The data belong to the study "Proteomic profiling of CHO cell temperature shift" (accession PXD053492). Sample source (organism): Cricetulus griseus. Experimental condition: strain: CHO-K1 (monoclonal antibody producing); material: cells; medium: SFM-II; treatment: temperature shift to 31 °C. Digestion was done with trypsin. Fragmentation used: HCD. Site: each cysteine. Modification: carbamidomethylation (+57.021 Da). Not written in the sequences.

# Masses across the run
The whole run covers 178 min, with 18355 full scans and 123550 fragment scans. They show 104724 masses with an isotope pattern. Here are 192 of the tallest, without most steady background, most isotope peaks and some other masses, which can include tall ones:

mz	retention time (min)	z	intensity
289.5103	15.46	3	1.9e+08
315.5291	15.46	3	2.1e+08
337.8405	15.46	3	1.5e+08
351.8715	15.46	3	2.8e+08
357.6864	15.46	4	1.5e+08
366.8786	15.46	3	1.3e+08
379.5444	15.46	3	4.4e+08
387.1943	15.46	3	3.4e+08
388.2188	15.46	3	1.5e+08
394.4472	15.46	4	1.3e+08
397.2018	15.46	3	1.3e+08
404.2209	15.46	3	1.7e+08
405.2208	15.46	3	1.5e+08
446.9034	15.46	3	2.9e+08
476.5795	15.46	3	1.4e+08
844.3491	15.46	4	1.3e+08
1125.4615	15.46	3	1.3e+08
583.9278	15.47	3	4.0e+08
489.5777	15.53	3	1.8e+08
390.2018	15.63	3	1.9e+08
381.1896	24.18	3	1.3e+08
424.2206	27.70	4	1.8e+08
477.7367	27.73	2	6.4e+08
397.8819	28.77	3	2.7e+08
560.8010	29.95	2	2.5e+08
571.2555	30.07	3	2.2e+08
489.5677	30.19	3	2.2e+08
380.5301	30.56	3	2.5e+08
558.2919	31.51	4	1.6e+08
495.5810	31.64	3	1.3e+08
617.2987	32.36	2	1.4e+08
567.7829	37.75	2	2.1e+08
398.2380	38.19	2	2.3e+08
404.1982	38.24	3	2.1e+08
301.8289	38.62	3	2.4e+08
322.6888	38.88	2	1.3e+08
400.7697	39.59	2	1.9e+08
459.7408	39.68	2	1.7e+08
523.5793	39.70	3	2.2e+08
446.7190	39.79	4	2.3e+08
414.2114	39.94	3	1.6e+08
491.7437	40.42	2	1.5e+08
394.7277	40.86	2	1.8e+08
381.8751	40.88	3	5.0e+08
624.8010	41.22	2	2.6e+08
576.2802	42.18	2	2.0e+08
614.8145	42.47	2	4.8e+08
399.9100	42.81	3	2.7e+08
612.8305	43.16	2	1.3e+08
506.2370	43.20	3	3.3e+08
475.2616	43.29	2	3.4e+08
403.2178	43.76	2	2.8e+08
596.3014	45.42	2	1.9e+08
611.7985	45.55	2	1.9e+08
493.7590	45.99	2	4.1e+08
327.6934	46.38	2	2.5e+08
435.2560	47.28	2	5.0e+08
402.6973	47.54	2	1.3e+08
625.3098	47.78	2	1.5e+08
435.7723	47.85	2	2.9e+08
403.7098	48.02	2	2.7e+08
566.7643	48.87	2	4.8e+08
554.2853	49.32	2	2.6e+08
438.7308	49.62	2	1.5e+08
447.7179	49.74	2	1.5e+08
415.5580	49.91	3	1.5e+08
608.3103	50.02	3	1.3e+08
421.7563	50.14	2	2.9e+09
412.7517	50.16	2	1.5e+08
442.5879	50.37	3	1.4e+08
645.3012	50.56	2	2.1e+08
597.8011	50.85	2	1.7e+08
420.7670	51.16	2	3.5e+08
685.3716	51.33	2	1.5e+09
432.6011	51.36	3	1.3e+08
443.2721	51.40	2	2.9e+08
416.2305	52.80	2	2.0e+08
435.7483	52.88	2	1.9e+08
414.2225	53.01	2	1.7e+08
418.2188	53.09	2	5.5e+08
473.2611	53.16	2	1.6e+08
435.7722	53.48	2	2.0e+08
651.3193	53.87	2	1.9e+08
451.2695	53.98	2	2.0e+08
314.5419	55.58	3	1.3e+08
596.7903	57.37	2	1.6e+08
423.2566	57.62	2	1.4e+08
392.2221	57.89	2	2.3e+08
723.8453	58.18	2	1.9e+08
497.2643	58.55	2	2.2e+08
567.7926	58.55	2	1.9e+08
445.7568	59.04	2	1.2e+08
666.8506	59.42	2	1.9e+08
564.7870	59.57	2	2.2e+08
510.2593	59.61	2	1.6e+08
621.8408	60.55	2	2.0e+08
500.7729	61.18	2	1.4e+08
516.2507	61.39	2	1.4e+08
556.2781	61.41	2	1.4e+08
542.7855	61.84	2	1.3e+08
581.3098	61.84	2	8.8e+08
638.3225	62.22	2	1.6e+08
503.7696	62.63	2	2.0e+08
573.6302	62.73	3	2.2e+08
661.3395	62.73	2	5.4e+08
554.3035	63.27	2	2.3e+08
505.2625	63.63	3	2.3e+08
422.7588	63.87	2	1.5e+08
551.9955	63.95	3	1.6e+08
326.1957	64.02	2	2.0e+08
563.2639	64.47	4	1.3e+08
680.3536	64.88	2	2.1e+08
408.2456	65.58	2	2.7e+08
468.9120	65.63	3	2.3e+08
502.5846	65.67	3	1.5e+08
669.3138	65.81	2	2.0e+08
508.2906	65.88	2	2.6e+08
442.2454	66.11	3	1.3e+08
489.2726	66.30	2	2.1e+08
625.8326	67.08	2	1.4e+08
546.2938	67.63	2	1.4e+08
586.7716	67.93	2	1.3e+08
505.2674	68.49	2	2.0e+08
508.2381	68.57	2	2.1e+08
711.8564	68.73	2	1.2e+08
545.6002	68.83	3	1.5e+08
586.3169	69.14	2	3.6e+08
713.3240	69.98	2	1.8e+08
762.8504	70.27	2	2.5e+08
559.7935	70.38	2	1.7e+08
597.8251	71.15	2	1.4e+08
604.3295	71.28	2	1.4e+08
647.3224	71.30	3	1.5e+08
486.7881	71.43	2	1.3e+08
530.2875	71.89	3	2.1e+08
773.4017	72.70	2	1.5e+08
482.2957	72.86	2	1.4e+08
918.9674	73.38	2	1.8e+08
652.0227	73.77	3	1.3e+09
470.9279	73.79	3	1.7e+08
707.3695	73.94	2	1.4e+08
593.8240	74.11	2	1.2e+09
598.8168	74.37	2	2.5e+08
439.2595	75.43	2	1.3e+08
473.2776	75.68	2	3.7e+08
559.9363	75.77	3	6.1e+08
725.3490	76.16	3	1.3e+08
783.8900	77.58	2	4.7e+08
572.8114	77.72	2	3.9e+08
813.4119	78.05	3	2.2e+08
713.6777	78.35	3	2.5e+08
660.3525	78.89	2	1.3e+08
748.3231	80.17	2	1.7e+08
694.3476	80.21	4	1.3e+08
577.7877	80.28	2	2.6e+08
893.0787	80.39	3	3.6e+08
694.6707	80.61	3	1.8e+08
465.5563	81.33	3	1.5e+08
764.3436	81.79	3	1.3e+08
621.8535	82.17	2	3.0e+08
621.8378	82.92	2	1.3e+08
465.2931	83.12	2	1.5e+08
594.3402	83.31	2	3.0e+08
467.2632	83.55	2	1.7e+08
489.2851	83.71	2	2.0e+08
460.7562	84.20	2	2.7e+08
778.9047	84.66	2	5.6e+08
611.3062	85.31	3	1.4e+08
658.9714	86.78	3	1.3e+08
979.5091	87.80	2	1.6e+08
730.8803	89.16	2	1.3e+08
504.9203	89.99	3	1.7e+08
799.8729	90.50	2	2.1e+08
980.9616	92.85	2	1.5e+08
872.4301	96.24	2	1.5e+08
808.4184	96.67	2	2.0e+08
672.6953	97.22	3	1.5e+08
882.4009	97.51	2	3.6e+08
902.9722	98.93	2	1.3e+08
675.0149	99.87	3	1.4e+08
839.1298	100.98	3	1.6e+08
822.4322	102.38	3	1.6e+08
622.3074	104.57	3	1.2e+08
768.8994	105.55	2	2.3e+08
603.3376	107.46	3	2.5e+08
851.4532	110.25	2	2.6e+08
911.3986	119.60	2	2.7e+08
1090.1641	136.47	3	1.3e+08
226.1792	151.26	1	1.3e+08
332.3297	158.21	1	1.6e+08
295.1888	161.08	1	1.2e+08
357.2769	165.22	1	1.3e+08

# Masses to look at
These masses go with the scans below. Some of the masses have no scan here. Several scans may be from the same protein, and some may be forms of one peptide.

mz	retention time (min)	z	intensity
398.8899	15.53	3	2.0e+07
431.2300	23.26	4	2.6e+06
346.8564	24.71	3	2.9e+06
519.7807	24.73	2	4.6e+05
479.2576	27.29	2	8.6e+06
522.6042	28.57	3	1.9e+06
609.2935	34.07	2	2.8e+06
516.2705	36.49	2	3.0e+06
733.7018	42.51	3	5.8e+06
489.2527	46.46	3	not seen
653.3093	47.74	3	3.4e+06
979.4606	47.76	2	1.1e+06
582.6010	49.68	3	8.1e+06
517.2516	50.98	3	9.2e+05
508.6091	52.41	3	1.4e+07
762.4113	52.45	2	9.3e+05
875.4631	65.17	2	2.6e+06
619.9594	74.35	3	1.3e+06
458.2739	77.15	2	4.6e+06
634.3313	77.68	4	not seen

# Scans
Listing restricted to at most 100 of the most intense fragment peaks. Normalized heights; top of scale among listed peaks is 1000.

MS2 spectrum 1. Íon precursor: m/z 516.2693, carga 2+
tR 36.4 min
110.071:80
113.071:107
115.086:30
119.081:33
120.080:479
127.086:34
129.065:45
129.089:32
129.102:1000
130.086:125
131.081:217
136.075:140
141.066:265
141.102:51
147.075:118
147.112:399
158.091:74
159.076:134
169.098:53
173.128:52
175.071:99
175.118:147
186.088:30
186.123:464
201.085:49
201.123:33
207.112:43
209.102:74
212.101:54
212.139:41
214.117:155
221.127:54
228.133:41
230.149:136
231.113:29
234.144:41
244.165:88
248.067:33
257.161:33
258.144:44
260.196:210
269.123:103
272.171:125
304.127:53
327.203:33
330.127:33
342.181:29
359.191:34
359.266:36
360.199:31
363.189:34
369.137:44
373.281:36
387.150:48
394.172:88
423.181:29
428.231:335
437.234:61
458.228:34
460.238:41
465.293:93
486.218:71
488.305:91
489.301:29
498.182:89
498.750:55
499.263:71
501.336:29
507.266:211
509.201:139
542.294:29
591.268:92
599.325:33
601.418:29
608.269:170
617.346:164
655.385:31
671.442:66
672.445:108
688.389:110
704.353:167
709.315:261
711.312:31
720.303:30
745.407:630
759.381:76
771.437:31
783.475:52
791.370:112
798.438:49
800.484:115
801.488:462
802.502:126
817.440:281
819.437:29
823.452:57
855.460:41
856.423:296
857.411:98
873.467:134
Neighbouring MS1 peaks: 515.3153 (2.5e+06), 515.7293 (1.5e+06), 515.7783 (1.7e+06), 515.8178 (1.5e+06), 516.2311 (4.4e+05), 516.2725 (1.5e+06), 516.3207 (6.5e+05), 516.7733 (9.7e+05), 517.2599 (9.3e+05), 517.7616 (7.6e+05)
Interpretation: GTQGAEEVLK
Probability correct: 99%
Other contenders: none found
Protein: Plectin (LOC113834516, A0A8C2MMF7)
Labelled peaks: y(1)-H2O = 129.102 | y(7) = 745.407 | y(1) = 147.112 | y(8)-H2O²⁺ = 428.231 | b(2)-H2O = 141.066 | a(2) = 131.081 | precursor-H2O²⁺ = 507.266 | y(2) = 260.196 | y(5) = 617.346 | b(2) = 159.076 | y(8) = 873.467 | y(1)-NH3 = 130.086 | y(6) = 688.389 | b(3)-H2O = 269.123 | y(4) = 488.305 | y(8)²⁺ = 437.234 | int. GAEE = 387.150 | y(8)-H2O = 855.460 | y(3) = 359.266 | int. AEE = 330.127
Likely also present: TKEAVQLLK (2+, m/z 515.32): b(2) = 230.149 | b(3) = 359.191 | y(3) = 373.281 | y(4) = 501.336 | y(6) = 671.442 | y(7) = 800.484

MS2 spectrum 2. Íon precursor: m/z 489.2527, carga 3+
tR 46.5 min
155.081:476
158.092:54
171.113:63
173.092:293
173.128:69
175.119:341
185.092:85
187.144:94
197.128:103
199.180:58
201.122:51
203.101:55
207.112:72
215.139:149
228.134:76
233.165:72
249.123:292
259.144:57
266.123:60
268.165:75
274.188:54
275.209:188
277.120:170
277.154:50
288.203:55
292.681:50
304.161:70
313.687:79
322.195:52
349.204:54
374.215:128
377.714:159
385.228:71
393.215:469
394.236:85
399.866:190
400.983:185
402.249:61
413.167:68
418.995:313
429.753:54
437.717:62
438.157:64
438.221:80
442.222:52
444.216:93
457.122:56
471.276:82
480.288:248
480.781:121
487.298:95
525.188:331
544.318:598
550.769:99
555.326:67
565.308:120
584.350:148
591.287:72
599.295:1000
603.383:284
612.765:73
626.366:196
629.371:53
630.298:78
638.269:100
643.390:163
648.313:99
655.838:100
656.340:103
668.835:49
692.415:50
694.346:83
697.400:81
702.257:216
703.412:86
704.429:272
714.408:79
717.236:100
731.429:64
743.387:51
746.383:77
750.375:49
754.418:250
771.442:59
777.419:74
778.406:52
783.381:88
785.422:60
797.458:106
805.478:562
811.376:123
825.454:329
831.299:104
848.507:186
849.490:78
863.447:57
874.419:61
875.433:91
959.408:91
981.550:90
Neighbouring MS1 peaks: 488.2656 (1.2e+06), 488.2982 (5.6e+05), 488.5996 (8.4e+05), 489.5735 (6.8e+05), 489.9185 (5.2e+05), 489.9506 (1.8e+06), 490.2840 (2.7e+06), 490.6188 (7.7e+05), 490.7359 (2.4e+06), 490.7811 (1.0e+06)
Interpretation: GPLPAEDPVREER picked at isotope +1
Probability correct: 99%
Other contenders: none found
Protein: Plectin (LOC113834516, A0A8C2MMF7)
Labelled peaks: y(10)²⁺ = 599.295 | b(2) = 155.081 | y(6)²⁺ = 393.215 | y(1) = 175.119 | y(10)³⁺ = 399.866 | y(11)²⁺ isotope = 656.340 | y(11)²⁺ = 655.838 | y(9)²⁺ = 550.769 | b(3) = 268.165 | y(2) = 304.161 | int. PAED = 413.167 | y(6) = 785.422 | y(1)-NH3 = 158.092

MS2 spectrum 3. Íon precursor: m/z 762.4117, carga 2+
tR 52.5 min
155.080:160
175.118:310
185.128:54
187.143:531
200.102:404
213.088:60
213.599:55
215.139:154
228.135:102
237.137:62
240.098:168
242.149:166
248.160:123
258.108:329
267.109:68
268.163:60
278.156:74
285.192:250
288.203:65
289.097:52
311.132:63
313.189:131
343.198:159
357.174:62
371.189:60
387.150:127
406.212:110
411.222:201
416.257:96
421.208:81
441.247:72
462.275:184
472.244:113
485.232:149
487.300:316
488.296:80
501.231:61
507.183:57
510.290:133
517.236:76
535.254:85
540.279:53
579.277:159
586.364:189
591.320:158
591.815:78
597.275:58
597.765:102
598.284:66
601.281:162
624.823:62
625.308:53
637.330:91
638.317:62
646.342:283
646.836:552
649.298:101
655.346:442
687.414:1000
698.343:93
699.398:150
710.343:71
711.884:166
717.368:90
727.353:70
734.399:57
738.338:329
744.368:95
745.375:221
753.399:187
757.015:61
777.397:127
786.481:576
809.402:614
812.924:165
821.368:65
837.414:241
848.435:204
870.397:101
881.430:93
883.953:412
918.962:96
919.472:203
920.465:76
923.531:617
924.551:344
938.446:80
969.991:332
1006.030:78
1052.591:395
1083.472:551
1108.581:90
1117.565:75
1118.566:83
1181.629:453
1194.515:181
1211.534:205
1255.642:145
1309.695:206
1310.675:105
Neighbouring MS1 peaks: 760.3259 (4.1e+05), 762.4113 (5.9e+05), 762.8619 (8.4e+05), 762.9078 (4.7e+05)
Interpretation: TLQEEHVTVAQLR
Probability correct: 99%
Other contenders: none found
Protein: Plectin (LOC113834516, A0A8C2MMF7)
Labelled peaks: y(6) = 687.414 | y(8) = 923.531 | y(7) = 786.481 | y(11)-NH3²⁺ = 646.836 | a(2) = 187.143 | y(10) = 1181.629 | y(11)²⁺ = 655.346 | int. AQ = 200.102 | y(9) = 1052.591 | b(6) = 738.338 | int. QE = 258.108 | y(4) = 487.300 | y(1) = 175.118 | y(11)-H2O²⁺ = 646.342 | b(7) = 837.414 | y(11) = 1309.695 | y(5) = 586.364 | precursor-H2O²⁺ = 753.399 | y(8)²⁺ = 462.275 | int. QE-H2O = 240.098 | int. LQ = 242.149 | y(12)²⁺ = 711.884 | b(5) = 601.281 | b(3) = 343.198 | y(10)²⁺ = 591.320 | b(2) = 215.139 | int. AQL = 313.189 | int. QEE = 387.150 | b(4) = 472.244 | y(3) = 416.257 | b(10) = 1108.581 | b(8) = 938.446 | b(8)-H2O = 920.465 | a(6) = 710.343 | int. EH = 267.109 | y(2) = 288.203

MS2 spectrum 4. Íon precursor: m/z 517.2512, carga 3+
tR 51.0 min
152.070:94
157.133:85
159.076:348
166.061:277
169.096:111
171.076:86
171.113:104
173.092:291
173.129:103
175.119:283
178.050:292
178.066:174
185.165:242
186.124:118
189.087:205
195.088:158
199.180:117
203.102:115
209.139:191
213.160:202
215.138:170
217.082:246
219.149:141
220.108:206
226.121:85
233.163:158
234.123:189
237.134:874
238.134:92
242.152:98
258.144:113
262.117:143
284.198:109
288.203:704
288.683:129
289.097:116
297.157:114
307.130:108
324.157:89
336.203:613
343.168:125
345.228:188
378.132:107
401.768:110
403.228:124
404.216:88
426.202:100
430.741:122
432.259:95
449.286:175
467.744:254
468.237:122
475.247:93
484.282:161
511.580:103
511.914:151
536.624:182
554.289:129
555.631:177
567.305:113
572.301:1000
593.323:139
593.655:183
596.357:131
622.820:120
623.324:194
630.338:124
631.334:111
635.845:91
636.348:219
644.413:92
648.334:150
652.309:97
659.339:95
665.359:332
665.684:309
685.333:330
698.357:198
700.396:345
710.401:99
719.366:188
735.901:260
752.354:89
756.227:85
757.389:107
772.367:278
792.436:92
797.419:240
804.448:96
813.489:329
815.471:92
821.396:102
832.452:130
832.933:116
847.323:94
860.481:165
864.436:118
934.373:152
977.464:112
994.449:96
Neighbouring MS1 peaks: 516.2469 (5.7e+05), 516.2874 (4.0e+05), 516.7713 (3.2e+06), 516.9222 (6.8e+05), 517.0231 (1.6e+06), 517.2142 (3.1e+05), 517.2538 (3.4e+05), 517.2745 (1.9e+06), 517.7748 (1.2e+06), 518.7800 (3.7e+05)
Interpretation: CQQCISELKDIR
Probability correct: 90%
Other contenders: none found
Protein: Plectin (LOC113834516, A0A8C2MMF7)
Labelled peaks: y(2) = 288.203 | y(1) = 175.119 | y(7) = 860.481 | precursor-NH3³⁺ isotope = 511.914 | y(3) = 403.228 | y(7)²⁺ = 430.741 | y(10)-NH3²⁺ = 622.820 | b(2) = 289.097 | y(9)²⁺ = 567.305 | y(10)²⁺ = 631.334 | precursor-NH3³⁺ = 511.580 | y(5) = 644.413
Likely also present: ASELGHSLNENVLKPAQEK (4+, m/z 516.77): b(2) = 159.076 | y(3) = 404.216 | y(4) = 475.247 | y(5) = 572.301 | y(6) = 700.396

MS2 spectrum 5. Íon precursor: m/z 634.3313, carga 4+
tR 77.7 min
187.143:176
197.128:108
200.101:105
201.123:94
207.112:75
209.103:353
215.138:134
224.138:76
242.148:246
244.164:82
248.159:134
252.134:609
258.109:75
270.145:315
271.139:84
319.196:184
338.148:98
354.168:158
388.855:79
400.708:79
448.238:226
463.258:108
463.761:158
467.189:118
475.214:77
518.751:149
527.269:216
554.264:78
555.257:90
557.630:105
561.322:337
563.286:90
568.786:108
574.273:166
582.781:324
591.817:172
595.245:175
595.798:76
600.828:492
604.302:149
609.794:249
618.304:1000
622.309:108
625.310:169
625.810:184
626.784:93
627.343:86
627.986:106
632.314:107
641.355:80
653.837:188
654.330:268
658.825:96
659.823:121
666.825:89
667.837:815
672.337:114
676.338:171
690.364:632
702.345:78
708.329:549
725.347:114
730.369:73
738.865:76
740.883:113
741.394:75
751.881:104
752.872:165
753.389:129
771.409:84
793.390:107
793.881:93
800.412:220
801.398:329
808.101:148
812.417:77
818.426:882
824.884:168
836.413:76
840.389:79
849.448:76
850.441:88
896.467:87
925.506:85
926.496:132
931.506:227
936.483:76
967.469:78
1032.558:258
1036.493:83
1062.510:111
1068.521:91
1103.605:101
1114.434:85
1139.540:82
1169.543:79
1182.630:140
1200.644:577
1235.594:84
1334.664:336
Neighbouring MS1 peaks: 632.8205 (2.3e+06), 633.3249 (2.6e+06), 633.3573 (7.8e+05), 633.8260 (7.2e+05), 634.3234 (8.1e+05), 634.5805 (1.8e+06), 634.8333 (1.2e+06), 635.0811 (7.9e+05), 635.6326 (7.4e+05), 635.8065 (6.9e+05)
Interpretation: AHEEQLKEAQAVPATLQELEATK
Probability correct: 99%
Other contenders: none found
Protein: Plectin (LOC113834516, A0A8C2MMF7)
Labelled peaks: b(11)²⁺ = 618.304 | y(7) = 818.426 | b(12)²⁺ = 667.837 | y(6) = 690.364 | int. PAT-H2O = 252.134 | y(11) = 1200.644 | b(6) = 708.329 | y(11)²⁺ = 600.828 | b(2) = 209.103 | y(5) = 561.322 | b(12) = 1334.664 | y(7)-NH3 = 801.398 | b(10)²⁺ = 582.781 | int. PAT = 270.145 | y(9) = 1032.558 | b(11)-NH3²⁺ = 609.794 | int. QL = 242.148 | y(8) = 931.506 | y(4) = 448.238 | y(7)-H2O = 800.412 | y(3) = 319.196 | int. TL-CO = 187.143 | b(5) = 595.245 | y(11)-H2O²⁺ = 591.817 | b(10)-NH3²⁺ = 574.273 | b(9)²⁺ = 518.751 | y(11)-H2O = 1182.630 | int. TL = 215.138 | y(2) = 248.159 | b(4) = 467.189 | int. VP = 197.128 | b(15)-H2O²⁺ = 793.390 | int. AQ = 200.101 | b(14)²⁺ = 751.881 | y(10) = 1103.605 | b(3) = 338.148 | b(12)-H2O²⁺ = 658.825 | b(15)-NH3²⁺ = 793.881 | b(16)-NH3²⁺ = 850.441 | b(11) = 1235.594 | int. AQA = 271.139 | b(9) = 1036.493 | y(12)-H2O²⁺ = 641.355 | b(10)³⁺ = 388.855 | y(7)-H2O²⁺ = 400.708 | b(7) = 836.413 | int. EQ = 258.109 | y(14)-NH3²⁺ = 741.394

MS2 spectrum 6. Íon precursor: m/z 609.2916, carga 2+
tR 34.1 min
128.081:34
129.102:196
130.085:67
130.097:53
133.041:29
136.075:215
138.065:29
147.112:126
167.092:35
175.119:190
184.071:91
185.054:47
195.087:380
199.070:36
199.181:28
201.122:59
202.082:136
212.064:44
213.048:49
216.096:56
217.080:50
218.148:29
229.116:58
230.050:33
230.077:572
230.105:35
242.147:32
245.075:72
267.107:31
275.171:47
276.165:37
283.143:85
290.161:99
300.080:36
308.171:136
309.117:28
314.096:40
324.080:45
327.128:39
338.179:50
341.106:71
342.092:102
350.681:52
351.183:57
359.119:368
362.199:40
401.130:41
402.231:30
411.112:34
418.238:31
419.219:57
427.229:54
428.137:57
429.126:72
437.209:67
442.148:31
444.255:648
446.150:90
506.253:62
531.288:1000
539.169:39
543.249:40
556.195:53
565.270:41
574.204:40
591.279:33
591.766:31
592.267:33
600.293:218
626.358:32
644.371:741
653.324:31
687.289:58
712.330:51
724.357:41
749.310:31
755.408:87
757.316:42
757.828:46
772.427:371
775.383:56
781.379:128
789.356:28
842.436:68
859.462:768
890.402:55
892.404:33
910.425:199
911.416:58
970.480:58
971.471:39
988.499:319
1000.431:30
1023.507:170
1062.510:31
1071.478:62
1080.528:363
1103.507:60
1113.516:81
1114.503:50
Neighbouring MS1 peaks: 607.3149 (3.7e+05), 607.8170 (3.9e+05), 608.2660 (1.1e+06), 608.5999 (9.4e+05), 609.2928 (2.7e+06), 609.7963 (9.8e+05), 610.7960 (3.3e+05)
Interpretation: NDESQLSPATR
Probability correct: 99%
Other contenders: none found
Protein: Plectin (LOC113834516, A0A8C2MMF7)
Labelled peaks: y(5) = 531.288 | y(8) = 859.462 | y(6) = 644.371 | y(4) = 444.255 | b(2) = 230.077 | y(7) = 772.427 | b(3) = 359.119 | y(9) = 988.499 | y(1) = 175.119 | a(2) = 202.082 | b(3)-NH3 = 342.092 | b(4) = 446.150 | y(7)-NH3 = 755.408 | int. DE = 245.075 | b(4)-NH3 = 429.126 | b(3)-H2O = 341.106 | y(8)-NH3 = 842.436 | int. LS = 201.122 | b(6) = 687.289 | b(4)-H2O = 428.137 | int. SQ = 216.096 | y(4)-NH3 = 427.229 | b(5)-H2O = 556.195 | int. ES = 217.080 | b(2)-NH3 = 213.048 | b(2)-H2O = 212.064 | b(5) = 574.204 | y(9)-NH3 = 971.471 | y(2) = 276.165 | int. ES-H2O = 199.070 | int. QL = 242.147 | y(6)-H2O = 626.358
Likely also present: VEVTEEEPASK (2+, m/z 609.30): y(1) = 147.112 | b(2) = 229.116 | y(4) = 402.231 | y(7) = 789.356 | y(8) = 890.402 | b(10) = 1071.478

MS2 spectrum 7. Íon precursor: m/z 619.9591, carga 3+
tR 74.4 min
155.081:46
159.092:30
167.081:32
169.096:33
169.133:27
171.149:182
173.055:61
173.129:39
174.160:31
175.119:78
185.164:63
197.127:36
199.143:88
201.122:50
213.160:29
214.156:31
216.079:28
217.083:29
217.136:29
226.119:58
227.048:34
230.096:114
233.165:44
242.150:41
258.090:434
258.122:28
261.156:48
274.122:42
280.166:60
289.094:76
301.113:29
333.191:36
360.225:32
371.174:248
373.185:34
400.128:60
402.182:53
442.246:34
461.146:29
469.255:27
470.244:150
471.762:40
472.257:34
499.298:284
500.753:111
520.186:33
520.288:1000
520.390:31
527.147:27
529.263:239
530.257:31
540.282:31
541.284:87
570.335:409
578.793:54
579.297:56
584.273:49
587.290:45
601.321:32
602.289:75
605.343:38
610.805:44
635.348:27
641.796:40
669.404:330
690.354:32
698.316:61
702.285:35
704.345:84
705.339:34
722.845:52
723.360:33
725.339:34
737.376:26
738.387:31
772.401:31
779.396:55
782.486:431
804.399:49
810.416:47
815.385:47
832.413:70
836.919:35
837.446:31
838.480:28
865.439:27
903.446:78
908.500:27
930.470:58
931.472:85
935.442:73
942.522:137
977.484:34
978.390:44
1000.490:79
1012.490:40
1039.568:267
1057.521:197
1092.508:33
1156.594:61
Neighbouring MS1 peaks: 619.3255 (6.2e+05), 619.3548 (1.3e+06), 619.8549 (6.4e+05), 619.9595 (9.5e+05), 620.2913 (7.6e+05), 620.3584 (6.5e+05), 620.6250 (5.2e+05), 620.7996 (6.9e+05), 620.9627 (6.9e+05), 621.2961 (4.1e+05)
Interpretation: GDQCQLVGPAQSFHWK
Probability correct: 99%
Other contenders: none found
Protein: Plectin (LOC113834516, A0A8C2MMF7)
Labelled peaks: y(9)²⁺ = 529.263 | y(9) = 1057.521 | y(3) = 470.244 | y(8)²⁺ = 500.753 | y(5) = 704.345 | y(8) = 1000.490 | y(7) = 903.446 | y(6) = 832.413 | b(2) = 173.055 | y(10) = 1156.594 | y(10)²⁺ isotope = 579.297 | y(13)²⁺ = 779.396 | y(10)²⁺ = 578.793 | y(6)-NH3 = 815.385 | y(2) = 333.191 | b(6) = 702.285 | y(12)-H2O²⁺ = 690.354 | imm. W = 159.092 | b(3) = 301.113 | b(4) = 461.146 | y(11)²⁺ = 635.348
Likely also present: VVPCLVAPVAGR (2+, m/z 619.35): y(1) = 175.119 | b(2) = 199.143 | y(5) = 499.298 | y(6) = 570.335 | y(7) = 669.404 | y(8) = 782.486 | y(9) = 942.522 | y(10) = 1039.568

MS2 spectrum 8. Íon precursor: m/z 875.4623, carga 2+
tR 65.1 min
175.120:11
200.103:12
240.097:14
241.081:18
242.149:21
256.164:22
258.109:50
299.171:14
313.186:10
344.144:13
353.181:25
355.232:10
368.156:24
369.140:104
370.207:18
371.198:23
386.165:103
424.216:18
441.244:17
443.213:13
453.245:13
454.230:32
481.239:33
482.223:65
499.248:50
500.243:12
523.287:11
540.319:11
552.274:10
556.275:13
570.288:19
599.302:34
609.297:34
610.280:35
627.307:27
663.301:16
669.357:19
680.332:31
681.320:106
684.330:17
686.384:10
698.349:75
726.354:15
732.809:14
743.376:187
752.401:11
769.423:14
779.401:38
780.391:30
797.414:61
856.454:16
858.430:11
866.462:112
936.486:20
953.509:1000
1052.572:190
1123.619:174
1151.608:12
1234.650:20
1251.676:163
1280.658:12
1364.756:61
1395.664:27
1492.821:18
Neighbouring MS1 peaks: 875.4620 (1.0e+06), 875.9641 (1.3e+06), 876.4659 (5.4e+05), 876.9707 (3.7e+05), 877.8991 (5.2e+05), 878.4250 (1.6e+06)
Interpretation: QEQIQAVPIPNSQAAR
Probability correct: 99%
Other contenders: none found
Protein: Plectin (LOC113834516, A0A8C2MMF7)
Labelled peaks: y(9) = 953.509 | y(10) = 1052.572 | y(7) = 743.376 | y(11) = 1123.619 | y(12) = 1251.676 | precursor-H2O²⁺ = 866.462 | b(6)-NH3 = 681.320 | b(3)-NH3 = 369.140 | b(3) = 386.165 | b(6) = 698.349 | b(4)-NH3 = 482.223 | b(7) = 797.414 | y(13) = 1364.756 | b(2) = 258.109 | b(4) = 499.248 | b(7)-H2O = 779.401 | b(5)-NH3 = 610.280 | b(5)-H2O = 609.297 | b(4)-H2O = 481.239 | b(6)-H2O = 680.332 | b(7)-NH3 = 780.391 | b(5) = 627.307 | b(3)-H2O = 368.156 | int. QI = 242.149 | y(9)-NH3 = 936.486 | y(12)-NH3 = 1234.650 | int. QIQ = 370.207 | b(2)-NH3 = 241.081 | y(14) = 1492.821 | int. QIQA = 441.244 | y(8) = 856.454 | y(7)-NH3 = 726.354 | b(2)-H2O = 240.097 | int. QAV = 299.171 | int. QA = 200.103 | y(1) = 175.120 | int. IQA = 313.186

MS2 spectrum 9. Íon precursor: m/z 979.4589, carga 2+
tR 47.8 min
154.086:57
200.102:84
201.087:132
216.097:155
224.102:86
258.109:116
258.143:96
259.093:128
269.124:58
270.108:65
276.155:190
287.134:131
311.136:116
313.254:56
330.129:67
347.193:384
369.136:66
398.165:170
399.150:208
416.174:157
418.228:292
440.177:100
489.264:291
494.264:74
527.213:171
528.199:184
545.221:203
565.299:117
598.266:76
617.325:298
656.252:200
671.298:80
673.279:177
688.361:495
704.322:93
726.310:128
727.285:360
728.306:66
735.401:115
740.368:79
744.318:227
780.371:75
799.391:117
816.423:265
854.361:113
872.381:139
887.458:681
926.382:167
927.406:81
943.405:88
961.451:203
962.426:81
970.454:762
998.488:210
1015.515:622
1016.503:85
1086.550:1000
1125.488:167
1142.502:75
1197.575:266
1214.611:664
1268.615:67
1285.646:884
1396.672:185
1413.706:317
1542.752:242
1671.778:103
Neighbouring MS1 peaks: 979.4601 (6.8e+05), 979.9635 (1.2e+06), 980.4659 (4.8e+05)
Interpretation: QSAEEQAQAQAQAQAAAEK
Probability correct: 99%
Other contenders: none found
Protein: Plectin (LOC113834516, A0A8C2MMF7)
Labelled peaks: y(11) = 1086.550 | y(13) = 1285.646 | precursor-H2O²⁺ = 970.454 | y(9) = 887.458 | y(12) = 1214.611 | y(10) = 1015.515 | y(7) = 688.361 | y(3) = 347.193 | b(7)-NH3 = 727.285 | y(14) = 1413.706 | y(6) = 617.325 | y(4) = 418.228 | y(5) = 489.264 | y(12)-NH3 = 1197.575 | y(8) = 816.423 | y(15) = 1542.752 | b(7) = 744.318 | y(10)-NH3 = 998.488 | b(4)-NH3 = 399.150 | b(5) = 545.221 | b(6)-NH3 = 656.252 | y(2) = 276.155 | y(14)-NH3 = 1396.672 | b(5)-NH3 = 528.199 | b(6) = 673.279 | b(5)-H2O = 527.213 | b(4)-H2O = 398.165 | b(11)-NH3 = 1125.488 | b(9)-NH3 = 926.382 | b(4) = 416.174 | b(2) = 216.097 | b(8) = 872.381 | int. AE = 201.087 | b(3) = 287.134 | int. EE = 259.093 | b(7)-H2O = 726.310 | y(8)-NH3 = 799.391 | int. EQ = 258.109 | b(8)-H2O = 854.361 | y(16) = 1671.778 | y(2)-H2O = 258.143 | b(9) = 943.405 | int. QA = 200.102 | b(11) = 1142.502 | int. AEE = 330.129 | y(13)-NH3 = 1268.615 | b(3)-NH3 = 270.108 | b(3)-H2O = 269.124

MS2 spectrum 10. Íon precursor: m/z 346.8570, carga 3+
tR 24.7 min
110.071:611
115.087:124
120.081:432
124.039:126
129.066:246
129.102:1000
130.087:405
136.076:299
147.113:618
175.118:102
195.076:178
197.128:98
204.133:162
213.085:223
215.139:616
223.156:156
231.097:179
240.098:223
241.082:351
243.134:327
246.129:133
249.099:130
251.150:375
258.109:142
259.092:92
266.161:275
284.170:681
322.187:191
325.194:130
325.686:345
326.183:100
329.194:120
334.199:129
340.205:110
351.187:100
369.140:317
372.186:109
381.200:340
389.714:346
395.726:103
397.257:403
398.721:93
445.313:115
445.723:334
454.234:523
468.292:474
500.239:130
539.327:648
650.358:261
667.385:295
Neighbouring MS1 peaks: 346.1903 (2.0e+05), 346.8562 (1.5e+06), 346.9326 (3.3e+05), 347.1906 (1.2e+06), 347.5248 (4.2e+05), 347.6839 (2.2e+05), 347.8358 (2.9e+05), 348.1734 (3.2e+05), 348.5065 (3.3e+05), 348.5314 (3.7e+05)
Interpretation: LEEQAALHK
Probability correct: 99%
Other contenders: none found
Protein: Plectin (LOC113834516, A0A8C2MMF7)
Labelled peaks: y(1)-H2O = 129.102 | y(2) = 284.170 | y(5) = 539.327 | y(1) = 147.113 | a(2) = 215.139 | imm. H = 110.071 | y(8)-H2O²⁺ = 454.234 | y(4) = 468.292 | y(1)-NH3 = 130.087 | y(3) = 397.257 | int. LH = 251.150 | int. EE-H2O = 241.082 | y(7)-H2O²⁺ = 389.714 | y(6)-NH3²⁺ = 325.686 | b(2) = 243.134 | y(6) = 667.385 | y(2)-H2O = 266.161 | y(6)-NH3 = 650.358 | int. EQ-H2O = 240.098 | int. ALH = 322.187 | int. EE-CO = 231.097 | int. LH-CO = 223.156 | int. EQ = 258.109 | b(4) = 500.239 | y(6)²⁺ = 334.199 | y(7)²⁺ = 398.721 | int. EE = 259.092

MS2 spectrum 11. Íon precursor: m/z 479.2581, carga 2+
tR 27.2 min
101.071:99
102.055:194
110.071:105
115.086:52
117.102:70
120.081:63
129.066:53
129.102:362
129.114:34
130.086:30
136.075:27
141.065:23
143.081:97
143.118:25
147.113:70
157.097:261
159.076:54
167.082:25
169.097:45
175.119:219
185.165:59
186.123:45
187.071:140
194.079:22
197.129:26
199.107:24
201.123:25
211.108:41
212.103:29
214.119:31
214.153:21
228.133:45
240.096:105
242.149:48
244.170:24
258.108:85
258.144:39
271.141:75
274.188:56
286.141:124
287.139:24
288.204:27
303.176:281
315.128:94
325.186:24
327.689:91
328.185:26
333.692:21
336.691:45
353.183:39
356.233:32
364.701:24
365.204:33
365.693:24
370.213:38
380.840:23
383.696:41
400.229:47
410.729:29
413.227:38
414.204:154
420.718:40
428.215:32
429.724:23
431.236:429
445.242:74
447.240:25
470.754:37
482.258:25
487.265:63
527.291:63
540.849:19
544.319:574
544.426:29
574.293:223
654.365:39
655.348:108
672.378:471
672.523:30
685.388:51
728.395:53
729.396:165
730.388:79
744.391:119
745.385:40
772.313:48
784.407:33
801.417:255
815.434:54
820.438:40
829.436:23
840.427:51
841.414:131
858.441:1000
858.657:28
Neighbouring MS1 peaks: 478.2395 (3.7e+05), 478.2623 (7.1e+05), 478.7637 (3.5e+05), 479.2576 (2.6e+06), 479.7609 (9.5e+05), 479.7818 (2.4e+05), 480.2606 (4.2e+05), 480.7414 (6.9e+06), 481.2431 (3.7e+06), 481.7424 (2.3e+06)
Interpretation: VGEQLQQR
Probability correct: 99%
Other contenders: none found
Protein: Plectin (LOC113834516, A0A8C2MMF7)
Labelled peaks: y(7) = 858.441 | y(4) = 544.319 | y(5) = 672.378 | y(3) = 431.236 | a(2) = 129.102 | y(2) = 303.176 | b(2) = 157.097 | y(6) = 801.417 | y(1) = 175.119 | imm. E = 102.055 | b(4) = 414.204 | int. GE = 187.071 | y(7)-NH3 = 841.414 | b(3) = 286.141 | b(6) = 655.348 | int. EQ-H2O = 240.096 | imm. Q = 101.071 | int. GEQ = 315.128 | int. EQ = 258.108 | b(5) = 527.291 | int. GE-CO = 159.076 | y(7)-H2O = 840.427 | int. QL = 242.149 | y(5)²⁺ = 336.691 | y(7)-H2O²⁺ = 420.718 | a(3) = 258.144 | y(3)-H2O = 413.227 | precursor-NH3²⁺ = 470.754 | imm. R = 129.114 | y(6)-NH3 = 784.407 | int. GEQL = 428.215 | y(5)-NH3²⁺ = 328.185 | y(7)²⁺ = 429.724 | int. QL-CO = 214.153

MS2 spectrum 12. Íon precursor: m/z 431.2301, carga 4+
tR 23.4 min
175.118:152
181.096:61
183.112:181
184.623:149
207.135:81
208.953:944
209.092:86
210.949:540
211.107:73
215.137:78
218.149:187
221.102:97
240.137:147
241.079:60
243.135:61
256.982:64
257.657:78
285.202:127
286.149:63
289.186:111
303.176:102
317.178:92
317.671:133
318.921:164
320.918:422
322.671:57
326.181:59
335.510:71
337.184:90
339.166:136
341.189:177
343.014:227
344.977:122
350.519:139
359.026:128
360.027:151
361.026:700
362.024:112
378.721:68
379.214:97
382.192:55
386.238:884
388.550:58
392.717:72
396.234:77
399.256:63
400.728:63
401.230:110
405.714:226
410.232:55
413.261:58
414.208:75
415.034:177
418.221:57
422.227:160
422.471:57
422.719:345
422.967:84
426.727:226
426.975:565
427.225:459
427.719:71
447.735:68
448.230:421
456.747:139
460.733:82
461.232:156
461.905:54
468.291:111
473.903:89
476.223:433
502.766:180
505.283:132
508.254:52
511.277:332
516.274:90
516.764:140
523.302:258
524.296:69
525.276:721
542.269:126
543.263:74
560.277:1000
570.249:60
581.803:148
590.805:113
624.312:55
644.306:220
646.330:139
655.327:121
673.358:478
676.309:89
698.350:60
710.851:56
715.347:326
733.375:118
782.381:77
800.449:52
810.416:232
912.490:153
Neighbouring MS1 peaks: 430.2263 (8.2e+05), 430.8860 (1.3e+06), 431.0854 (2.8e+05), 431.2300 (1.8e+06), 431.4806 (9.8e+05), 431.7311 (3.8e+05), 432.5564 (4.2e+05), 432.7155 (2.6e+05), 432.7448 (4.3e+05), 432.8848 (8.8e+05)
Interpretation: RKQEELQHLEQQR
Probability correct: 99%
Other contenders: none found
Protein: Plectin (LOC113834516, A0A8C2MMF7)
Labelled peaks: y(4) = 560.277 | b(8)²⁺ = 525.276 | precursor-NH3⁴⁺ = 426.975 | y(5) = 673.358 | precursor-NH3⁴⁺ isotope = 427.225 | b(7)-NH3²⁺ = 448.230 | y(6) = 810.416 | y(6)²⁺ = 405.714 | precursor-H2O⁴⁺ = 426.727 | y(7)-NH3²⁺ = 461.232 | b(7) = 912.490 | y(1) = 175.118 | y(9)-H2O²⁺ = 581.803 | b(8)-NH3²⁺ = 516.764 | b(10)²⁺ = 646.330 | b(7)²⁺ = 456.747 | b(8)³⁺ = 350.519 | b(2) = 285.202 | y(4)-H2O = 542.269 | y(10)²⁺ = 655.327 | y(9)²⁺ = 590.805 | y(2) = 303.176 | y(5)²⁺ = 337.184 | b(8)-H2O²⁺ = 516.274 | y(7)-H2O²⁺ = 460.733 | b(3)²⁺ = 207.135 | b(3)-NH3 = 396.234 | y(3)-NH3 = 414.208 | b(6)²⁺ = 392.717 | b(4)-H2O = 524.296 | b(7)-H2O²⁺ = 447.735 | y(2)-NH3 = 286.149 | b(3) = 413.261 | y(11)-NH3²⁺ = 710.851

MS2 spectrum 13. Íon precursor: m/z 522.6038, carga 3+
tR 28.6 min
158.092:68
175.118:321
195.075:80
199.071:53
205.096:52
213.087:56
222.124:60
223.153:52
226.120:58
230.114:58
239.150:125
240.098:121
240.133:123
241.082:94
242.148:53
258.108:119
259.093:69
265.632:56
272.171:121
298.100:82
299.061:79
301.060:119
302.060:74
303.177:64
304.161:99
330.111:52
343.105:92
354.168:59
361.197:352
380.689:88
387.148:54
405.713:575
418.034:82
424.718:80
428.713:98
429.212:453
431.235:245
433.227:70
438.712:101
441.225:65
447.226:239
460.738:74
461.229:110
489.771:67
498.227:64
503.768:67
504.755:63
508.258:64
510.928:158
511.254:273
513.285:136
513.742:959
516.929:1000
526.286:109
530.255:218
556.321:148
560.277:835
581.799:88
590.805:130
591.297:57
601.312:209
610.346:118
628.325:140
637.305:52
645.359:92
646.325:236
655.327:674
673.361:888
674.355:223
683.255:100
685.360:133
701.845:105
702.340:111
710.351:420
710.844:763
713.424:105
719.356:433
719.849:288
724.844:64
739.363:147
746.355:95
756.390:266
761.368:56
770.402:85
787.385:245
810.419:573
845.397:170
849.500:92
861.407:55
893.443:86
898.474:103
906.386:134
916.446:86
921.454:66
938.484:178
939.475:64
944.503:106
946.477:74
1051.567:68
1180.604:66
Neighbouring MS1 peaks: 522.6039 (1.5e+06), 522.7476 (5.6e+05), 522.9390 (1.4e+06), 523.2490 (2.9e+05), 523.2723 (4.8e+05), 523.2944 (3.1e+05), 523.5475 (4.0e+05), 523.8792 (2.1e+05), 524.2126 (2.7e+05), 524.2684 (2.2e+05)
Against scan 12, the neutral mass is about 156.10 Da lighter. The peaks in common include scan 12's y(1), y(2), y(4), y(5), y(6), y(6)²⁺, y(9)²⁺ and y(10)²⁺. Moved by the same mass, divided by the ion's charge: that scan's b(7) to 756.390 (b(6) here), b(8)²⁺ to 447.226 (b(7)²⁺ here).
Interpretation: KQEELQHLEQQR
Probability correct: 99%
Other contenders: none found
Protein: Plectin (LOC113834516, A0A8C2MMF7)
Labelled peaks: precursor-NH3³⁺ = 516.929 | y(5) = 673.361 | y(4) = 560.277 | y(11)-NH3²⁺ = 710.844 | y(10)²⁺ = 655.327 | y(6)²⁺ = 405.713 | y(6) = 810.419 | y(11)²⁺ = 719.356 | y(11)-H2O²⁺ = 710.351 | y(1) = 175.118 | b(6) = 756.390 | y(3) = 431.235 | b(7)²⁺ = 447.226 | y(10)-H2O²⁺ = 646.325 | y(7) = 938.484 | b(6)-NH3 = 739.363 | b(5) = 628.325 | y(9)²⁺ = 590.805 | b(2)-H2O = 239.150 | b(2)-NH3 = 240.133 | int. QE-H2O = 240.098 | int. QE = 258.108 | y(7)-NH3²⁺ = 461.229 | y(8)²⁺ = 526.286 | b(7)-NH3²⁺ = 438.712 | int. EE-H2O = 241.082 | y(9)-H2O²⁺ = 581.799 | b(7) = 893.443 | y(7)-H2O²⁺ = 460.738 | int. EE = 259.093 | y(1)-NH3 = 158.092 | y(8) = 1051.567 | b(8)²⁺ = 503.768 | y(7)-NH3 = 921.454 | y(9) = 1180.604 | y(2) = 303.177 | int. QE-CO = 230.114 | int. QEE = 387.148 | int. LQ = 242.148

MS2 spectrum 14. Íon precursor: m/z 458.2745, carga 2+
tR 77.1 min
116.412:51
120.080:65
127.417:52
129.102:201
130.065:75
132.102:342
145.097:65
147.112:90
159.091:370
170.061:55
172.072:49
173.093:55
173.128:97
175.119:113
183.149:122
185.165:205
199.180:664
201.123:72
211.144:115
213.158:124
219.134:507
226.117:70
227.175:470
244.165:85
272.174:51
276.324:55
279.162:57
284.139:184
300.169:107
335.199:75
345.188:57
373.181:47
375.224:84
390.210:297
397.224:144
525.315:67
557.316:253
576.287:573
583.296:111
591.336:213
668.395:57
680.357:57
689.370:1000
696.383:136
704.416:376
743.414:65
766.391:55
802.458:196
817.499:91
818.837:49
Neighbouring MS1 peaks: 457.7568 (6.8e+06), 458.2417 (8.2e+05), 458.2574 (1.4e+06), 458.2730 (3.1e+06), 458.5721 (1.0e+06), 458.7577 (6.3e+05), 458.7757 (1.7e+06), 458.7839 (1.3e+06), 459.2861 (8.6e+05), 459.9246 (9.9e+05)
Interpretation: LLLWSQR
Probability correct: 85%
Other contenders: none found
Protein: Plectin (LOC113834516, A0A8C2MMF7)
Labelled peaks: y(5) = 689.370 | a(2) = 199.180 | y(4) = 576.287 | b(2) = 227.175 | imm. W = 159.091 | y(3) = 390.210 | y(6) = 802.458 | y(1) = 175.119 | int. LW = 300.169 | y(5)²⁺ = 345.188 | int. LW-CO = 272.174 | y(3)-NH3 = 373.181

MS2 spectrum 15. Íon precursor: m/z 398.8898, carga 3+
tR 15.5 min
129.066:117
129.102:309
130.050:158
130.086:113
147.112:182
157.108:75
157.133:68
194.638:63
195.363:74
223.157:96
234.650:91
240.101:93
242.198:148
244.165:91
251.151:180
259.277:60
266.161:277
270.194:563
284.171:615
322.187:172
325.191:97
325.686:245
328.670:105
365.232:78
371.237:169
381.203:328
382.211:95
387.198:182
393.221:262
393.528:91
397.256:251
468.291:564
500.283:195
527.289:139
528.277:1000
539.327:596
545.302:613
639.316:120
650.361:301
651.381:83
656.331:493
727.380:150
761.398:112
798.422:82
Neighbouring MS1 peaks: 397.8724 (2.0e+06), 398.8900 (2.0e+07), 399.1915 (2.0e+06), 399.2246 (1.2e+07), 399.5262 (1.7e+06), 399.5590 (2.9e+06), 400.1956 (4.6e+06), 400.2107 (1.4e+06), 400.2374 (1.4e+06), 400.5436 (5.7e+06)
Compared with scan 10, the neutral mass is about 156.10 Da heavier. The peaks in common include scan 10's y(1), y(2), y(3), y(4) and y(5). Shifted by that mass: that scan's b(4) to 656.331 (b(5) here).
Interpretation: RLEEQAALHK
Probability correct: 99%
Other contenders: none found
Protein: Plectin (LOC113834516, A0A8C2MMF7)
Labelled peaks: b(4) = 528.277 | y(2) = 284.171 | y(5) = 539.327 | y(4) = 468.291 | b(2) = 270.194 | b(5) = 656.331 | y(1)-H2O = 129.102 | y(6)-NH3 = 650.361 | y(2)-H2O = 266.161 | precursor-NH3³⁺ = 393.221 | y(3) = 397.256 | y(6)-NH3²⁺ = 325.686 | a(4) = 500.283 | y(1) = 147.112 | int. LH = 251.151 | int. ALH = 322.187 | a(3) = 371.237 | b(6) = 727.380 | a(2) = 242.198 | b(5)-NH3 = 639.316 | y(1)-NH3 = 130.086 | b(5)²⁺ = 328.670 | b(3)-NH3 = 382.211 | y(4)²⁺ = 234.650 | b(7) = 798.422

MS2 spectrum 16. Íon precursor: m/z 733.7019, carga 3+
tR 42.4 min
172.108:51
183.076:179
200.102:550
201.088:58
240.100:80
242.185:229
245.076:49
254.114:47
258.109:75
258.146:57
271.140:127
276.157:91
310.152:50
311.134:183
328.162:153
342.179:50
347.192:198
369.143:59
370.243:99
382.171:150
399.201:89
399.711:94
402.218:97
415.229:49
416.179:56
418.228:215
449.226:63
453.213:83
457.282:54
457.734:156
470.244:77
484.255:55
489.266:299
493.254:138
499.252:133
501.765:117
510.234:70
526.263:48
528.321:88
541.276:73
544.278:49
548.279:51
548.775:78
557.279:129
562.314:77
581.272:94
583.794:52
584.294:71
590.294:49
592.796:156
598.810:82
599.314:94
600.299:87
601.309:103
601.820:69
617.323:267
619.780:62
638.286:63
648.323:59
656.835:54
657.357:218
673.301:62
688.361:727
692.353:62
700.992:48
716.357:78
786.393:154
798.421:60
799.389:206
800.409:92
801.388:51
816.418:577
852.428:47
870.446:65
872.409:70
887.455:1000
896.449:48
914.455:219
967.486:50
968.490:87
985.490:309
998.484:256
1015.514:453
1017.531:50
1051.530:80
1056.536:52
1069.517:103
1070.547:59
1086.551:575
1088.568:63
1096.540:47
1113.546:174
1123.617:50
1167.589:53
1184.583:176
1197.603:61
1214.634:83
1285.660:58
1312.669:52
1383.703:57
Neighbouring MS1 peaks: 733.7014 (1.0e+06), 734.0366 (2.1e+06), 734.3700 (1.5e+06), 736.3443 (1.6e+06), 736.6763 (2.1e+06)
Relative to scan 9, this peptide measures about 241.18 Da heavier. Shared peaks include scan 9's y(6), y(7), y(8), y(9), y(10), y(11), y(12) and y(13). Moved by the same mass: that scan's b(2) to 457.282 (b(4) here), b(3) to 528.321 (b(5) here), b(4) to 657.357 (b(6) here), b(5) to 786.393 (b(7) here), b(6) to 914.455 (b(8) here).
Interpretation: LKQSAEEQAQAQAQAQAAAEK
Probability correct: 99%
Other contenders: none found
Protein: Plectin (LOC113834516, A0A8C2MMF7)
Labelled peaks: y(9) = 887.455 | y(7) = 688.361 | y(8) = 816.418 | y(11) = 1086.551 | int. QA = 200.102 | y(10) = 1015.514 | b(9) = 985.490 | y(5) = 489.266 | y(6) = 617.323 | y(10)-NH3 = 998.484 | b(2) = 242.185 | b(8) = 914.455 | b(6) = 657.357 | y(4) = 418.228 | y(8)-NH3 = 799.389 | y(3) = 347.192 | int. AE-H2O = 183.076 | b(11) = 1184.583 | b(10) = 1113.546 | b(8)²⁺ = 457.734 | b(11)²⁺ = 592.796 | b(7) = 786.393 | int. QAQ = 328.162 | b(9)²⁺ = 493.254 | y(10)-H2O²⁺ = 499.252 | b(10)²⁺ = 557.279 | int. AQA = 271.140 | y(11)-NH3 = 1069.517 | b(3) = 370.243 | y(8)-H2O²⁺ = 399.711 | y(6)-H2O = 599.314 | y(2) = 276.157 | int. QAQA = 399.201 | b(5) = 528.321 | y(6)-NH3 = 600.299 | y(12) = 1214.634 | y(12)-H2O²⁺ = 598.810 | int. EQ-H2O = 240.100 | b(10)-NH3²⁺ = 548.775 | int. EQ = 258.109 | b(11)-NH3²⁺ = 584.294 | y(9)-NH3 = 870.446 | b(8)-NH3²⁺ = 449.226 | b(13)²⁺ = 692.353 | y(12)-NH3 = 1197.603 | y(8)-H2O = 798.421 | b(12)-NH3²⁺ = 648.323 | int. AE = 201.088 | y(13) = 1285.660 | y(2)-H2O = 258.146 | b(13) = 1383.703 | int. QSAE = 416.179 | b(9)-H2O²⁺ = 484.255 | b(12)²⁺ = 656.835 | b(4) = 457.282 | b(11)-H2O²⁺ = 583.794 | b(12) = 1312.669 | int. QA-CO = 172.108 | b(10)-H2O²⁺ = 548.279 | int. AQAA = 342.179 | b(9)-H2O = 967.486 | int. KQSA = 415.229 | b(8)-H2O = 896.449 | b(10)-NH3 = 1096.540

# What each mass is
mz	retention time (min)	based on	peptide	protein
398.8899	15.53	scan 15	RLEEQAALHK	Plectin (A0A8C2MMF7)
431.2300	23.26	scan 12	RKQEELQHLEQQR	Plectin (A0A8C2MMF7)
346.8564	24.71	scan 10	LEEQAALHK	Plectin (A0A8C2MMF7)
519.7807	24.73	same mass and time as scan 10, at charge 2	LEEQAALHK	Plectin (A0A8C2MMF7)
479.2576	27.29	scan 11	VGEQLQQR	Plectin (A0A8C2MMF7)
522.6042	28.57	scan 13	KQEELQHLEQQR	Plectin (A0A8C2MMF7)
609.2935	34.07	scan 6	NDESQLSPATR	Plectin (A0A8C2MMF7)
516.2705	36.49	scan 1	GTQGAEEVLK	Plectin (A0A8C2MMF7)
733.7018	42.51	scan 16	LKQSAEEQAQAQAQAQAAAEK	Plectin (A0A8C2MMF7)
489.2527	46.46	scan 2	GPLPAEDPVREER picked at isotope +1	Plectin (A0A8C2MMF7)
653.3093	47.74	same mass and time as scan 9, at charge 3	QSAEEQAQAQAQAQAAAEK	Plectin (A0A8C2MMF7)
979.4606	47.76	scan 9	QSAEEQAQAQAQAQAAAEK	Plectin (A0A8C2MMF7)
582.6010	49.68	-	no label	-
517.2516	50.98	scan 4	CQQCISELKDIR	Plectin (A0A8C2MMF7)
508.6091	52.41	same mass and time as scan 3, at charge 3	TLQEEHVTVAQLR	Plectin (A0A8C2MMF7)
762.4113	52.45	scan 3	TLQEEHVTVAQLR	Plectin (A0A8C2MMF7)
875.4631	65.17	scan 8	QEQIQAVPIPNSQAAR	Plectin (A0A8C2MMF7)
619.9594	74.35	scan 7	GDQCQLVGPAQSFHWK	Plectin (A0A8C2MMF7)
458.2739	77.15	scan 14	LLLWSQR	Plectin (A0A8C2MMF7)
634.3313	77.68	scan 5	AHEEQLKEAQAVPATLQELEATK	Plectin (A0A8C2MMF7)

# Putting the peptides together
- Scans 1, 2, 3, 4, 5, 6, 7, 8, 9, 10, 11, 12, 13, 14, 15 and 16: 16 peptides of Plectin (LOC113834516, A0A8C2MMF7). These scans cover residues 131-143, 312-318, 722-732, 970-985, 1127-1138, 1242-1274, 1304-1311, 1375-1390, 1740-1752, 2024-2033, 2262-2282 and 2713-2725 of its 4692 residues.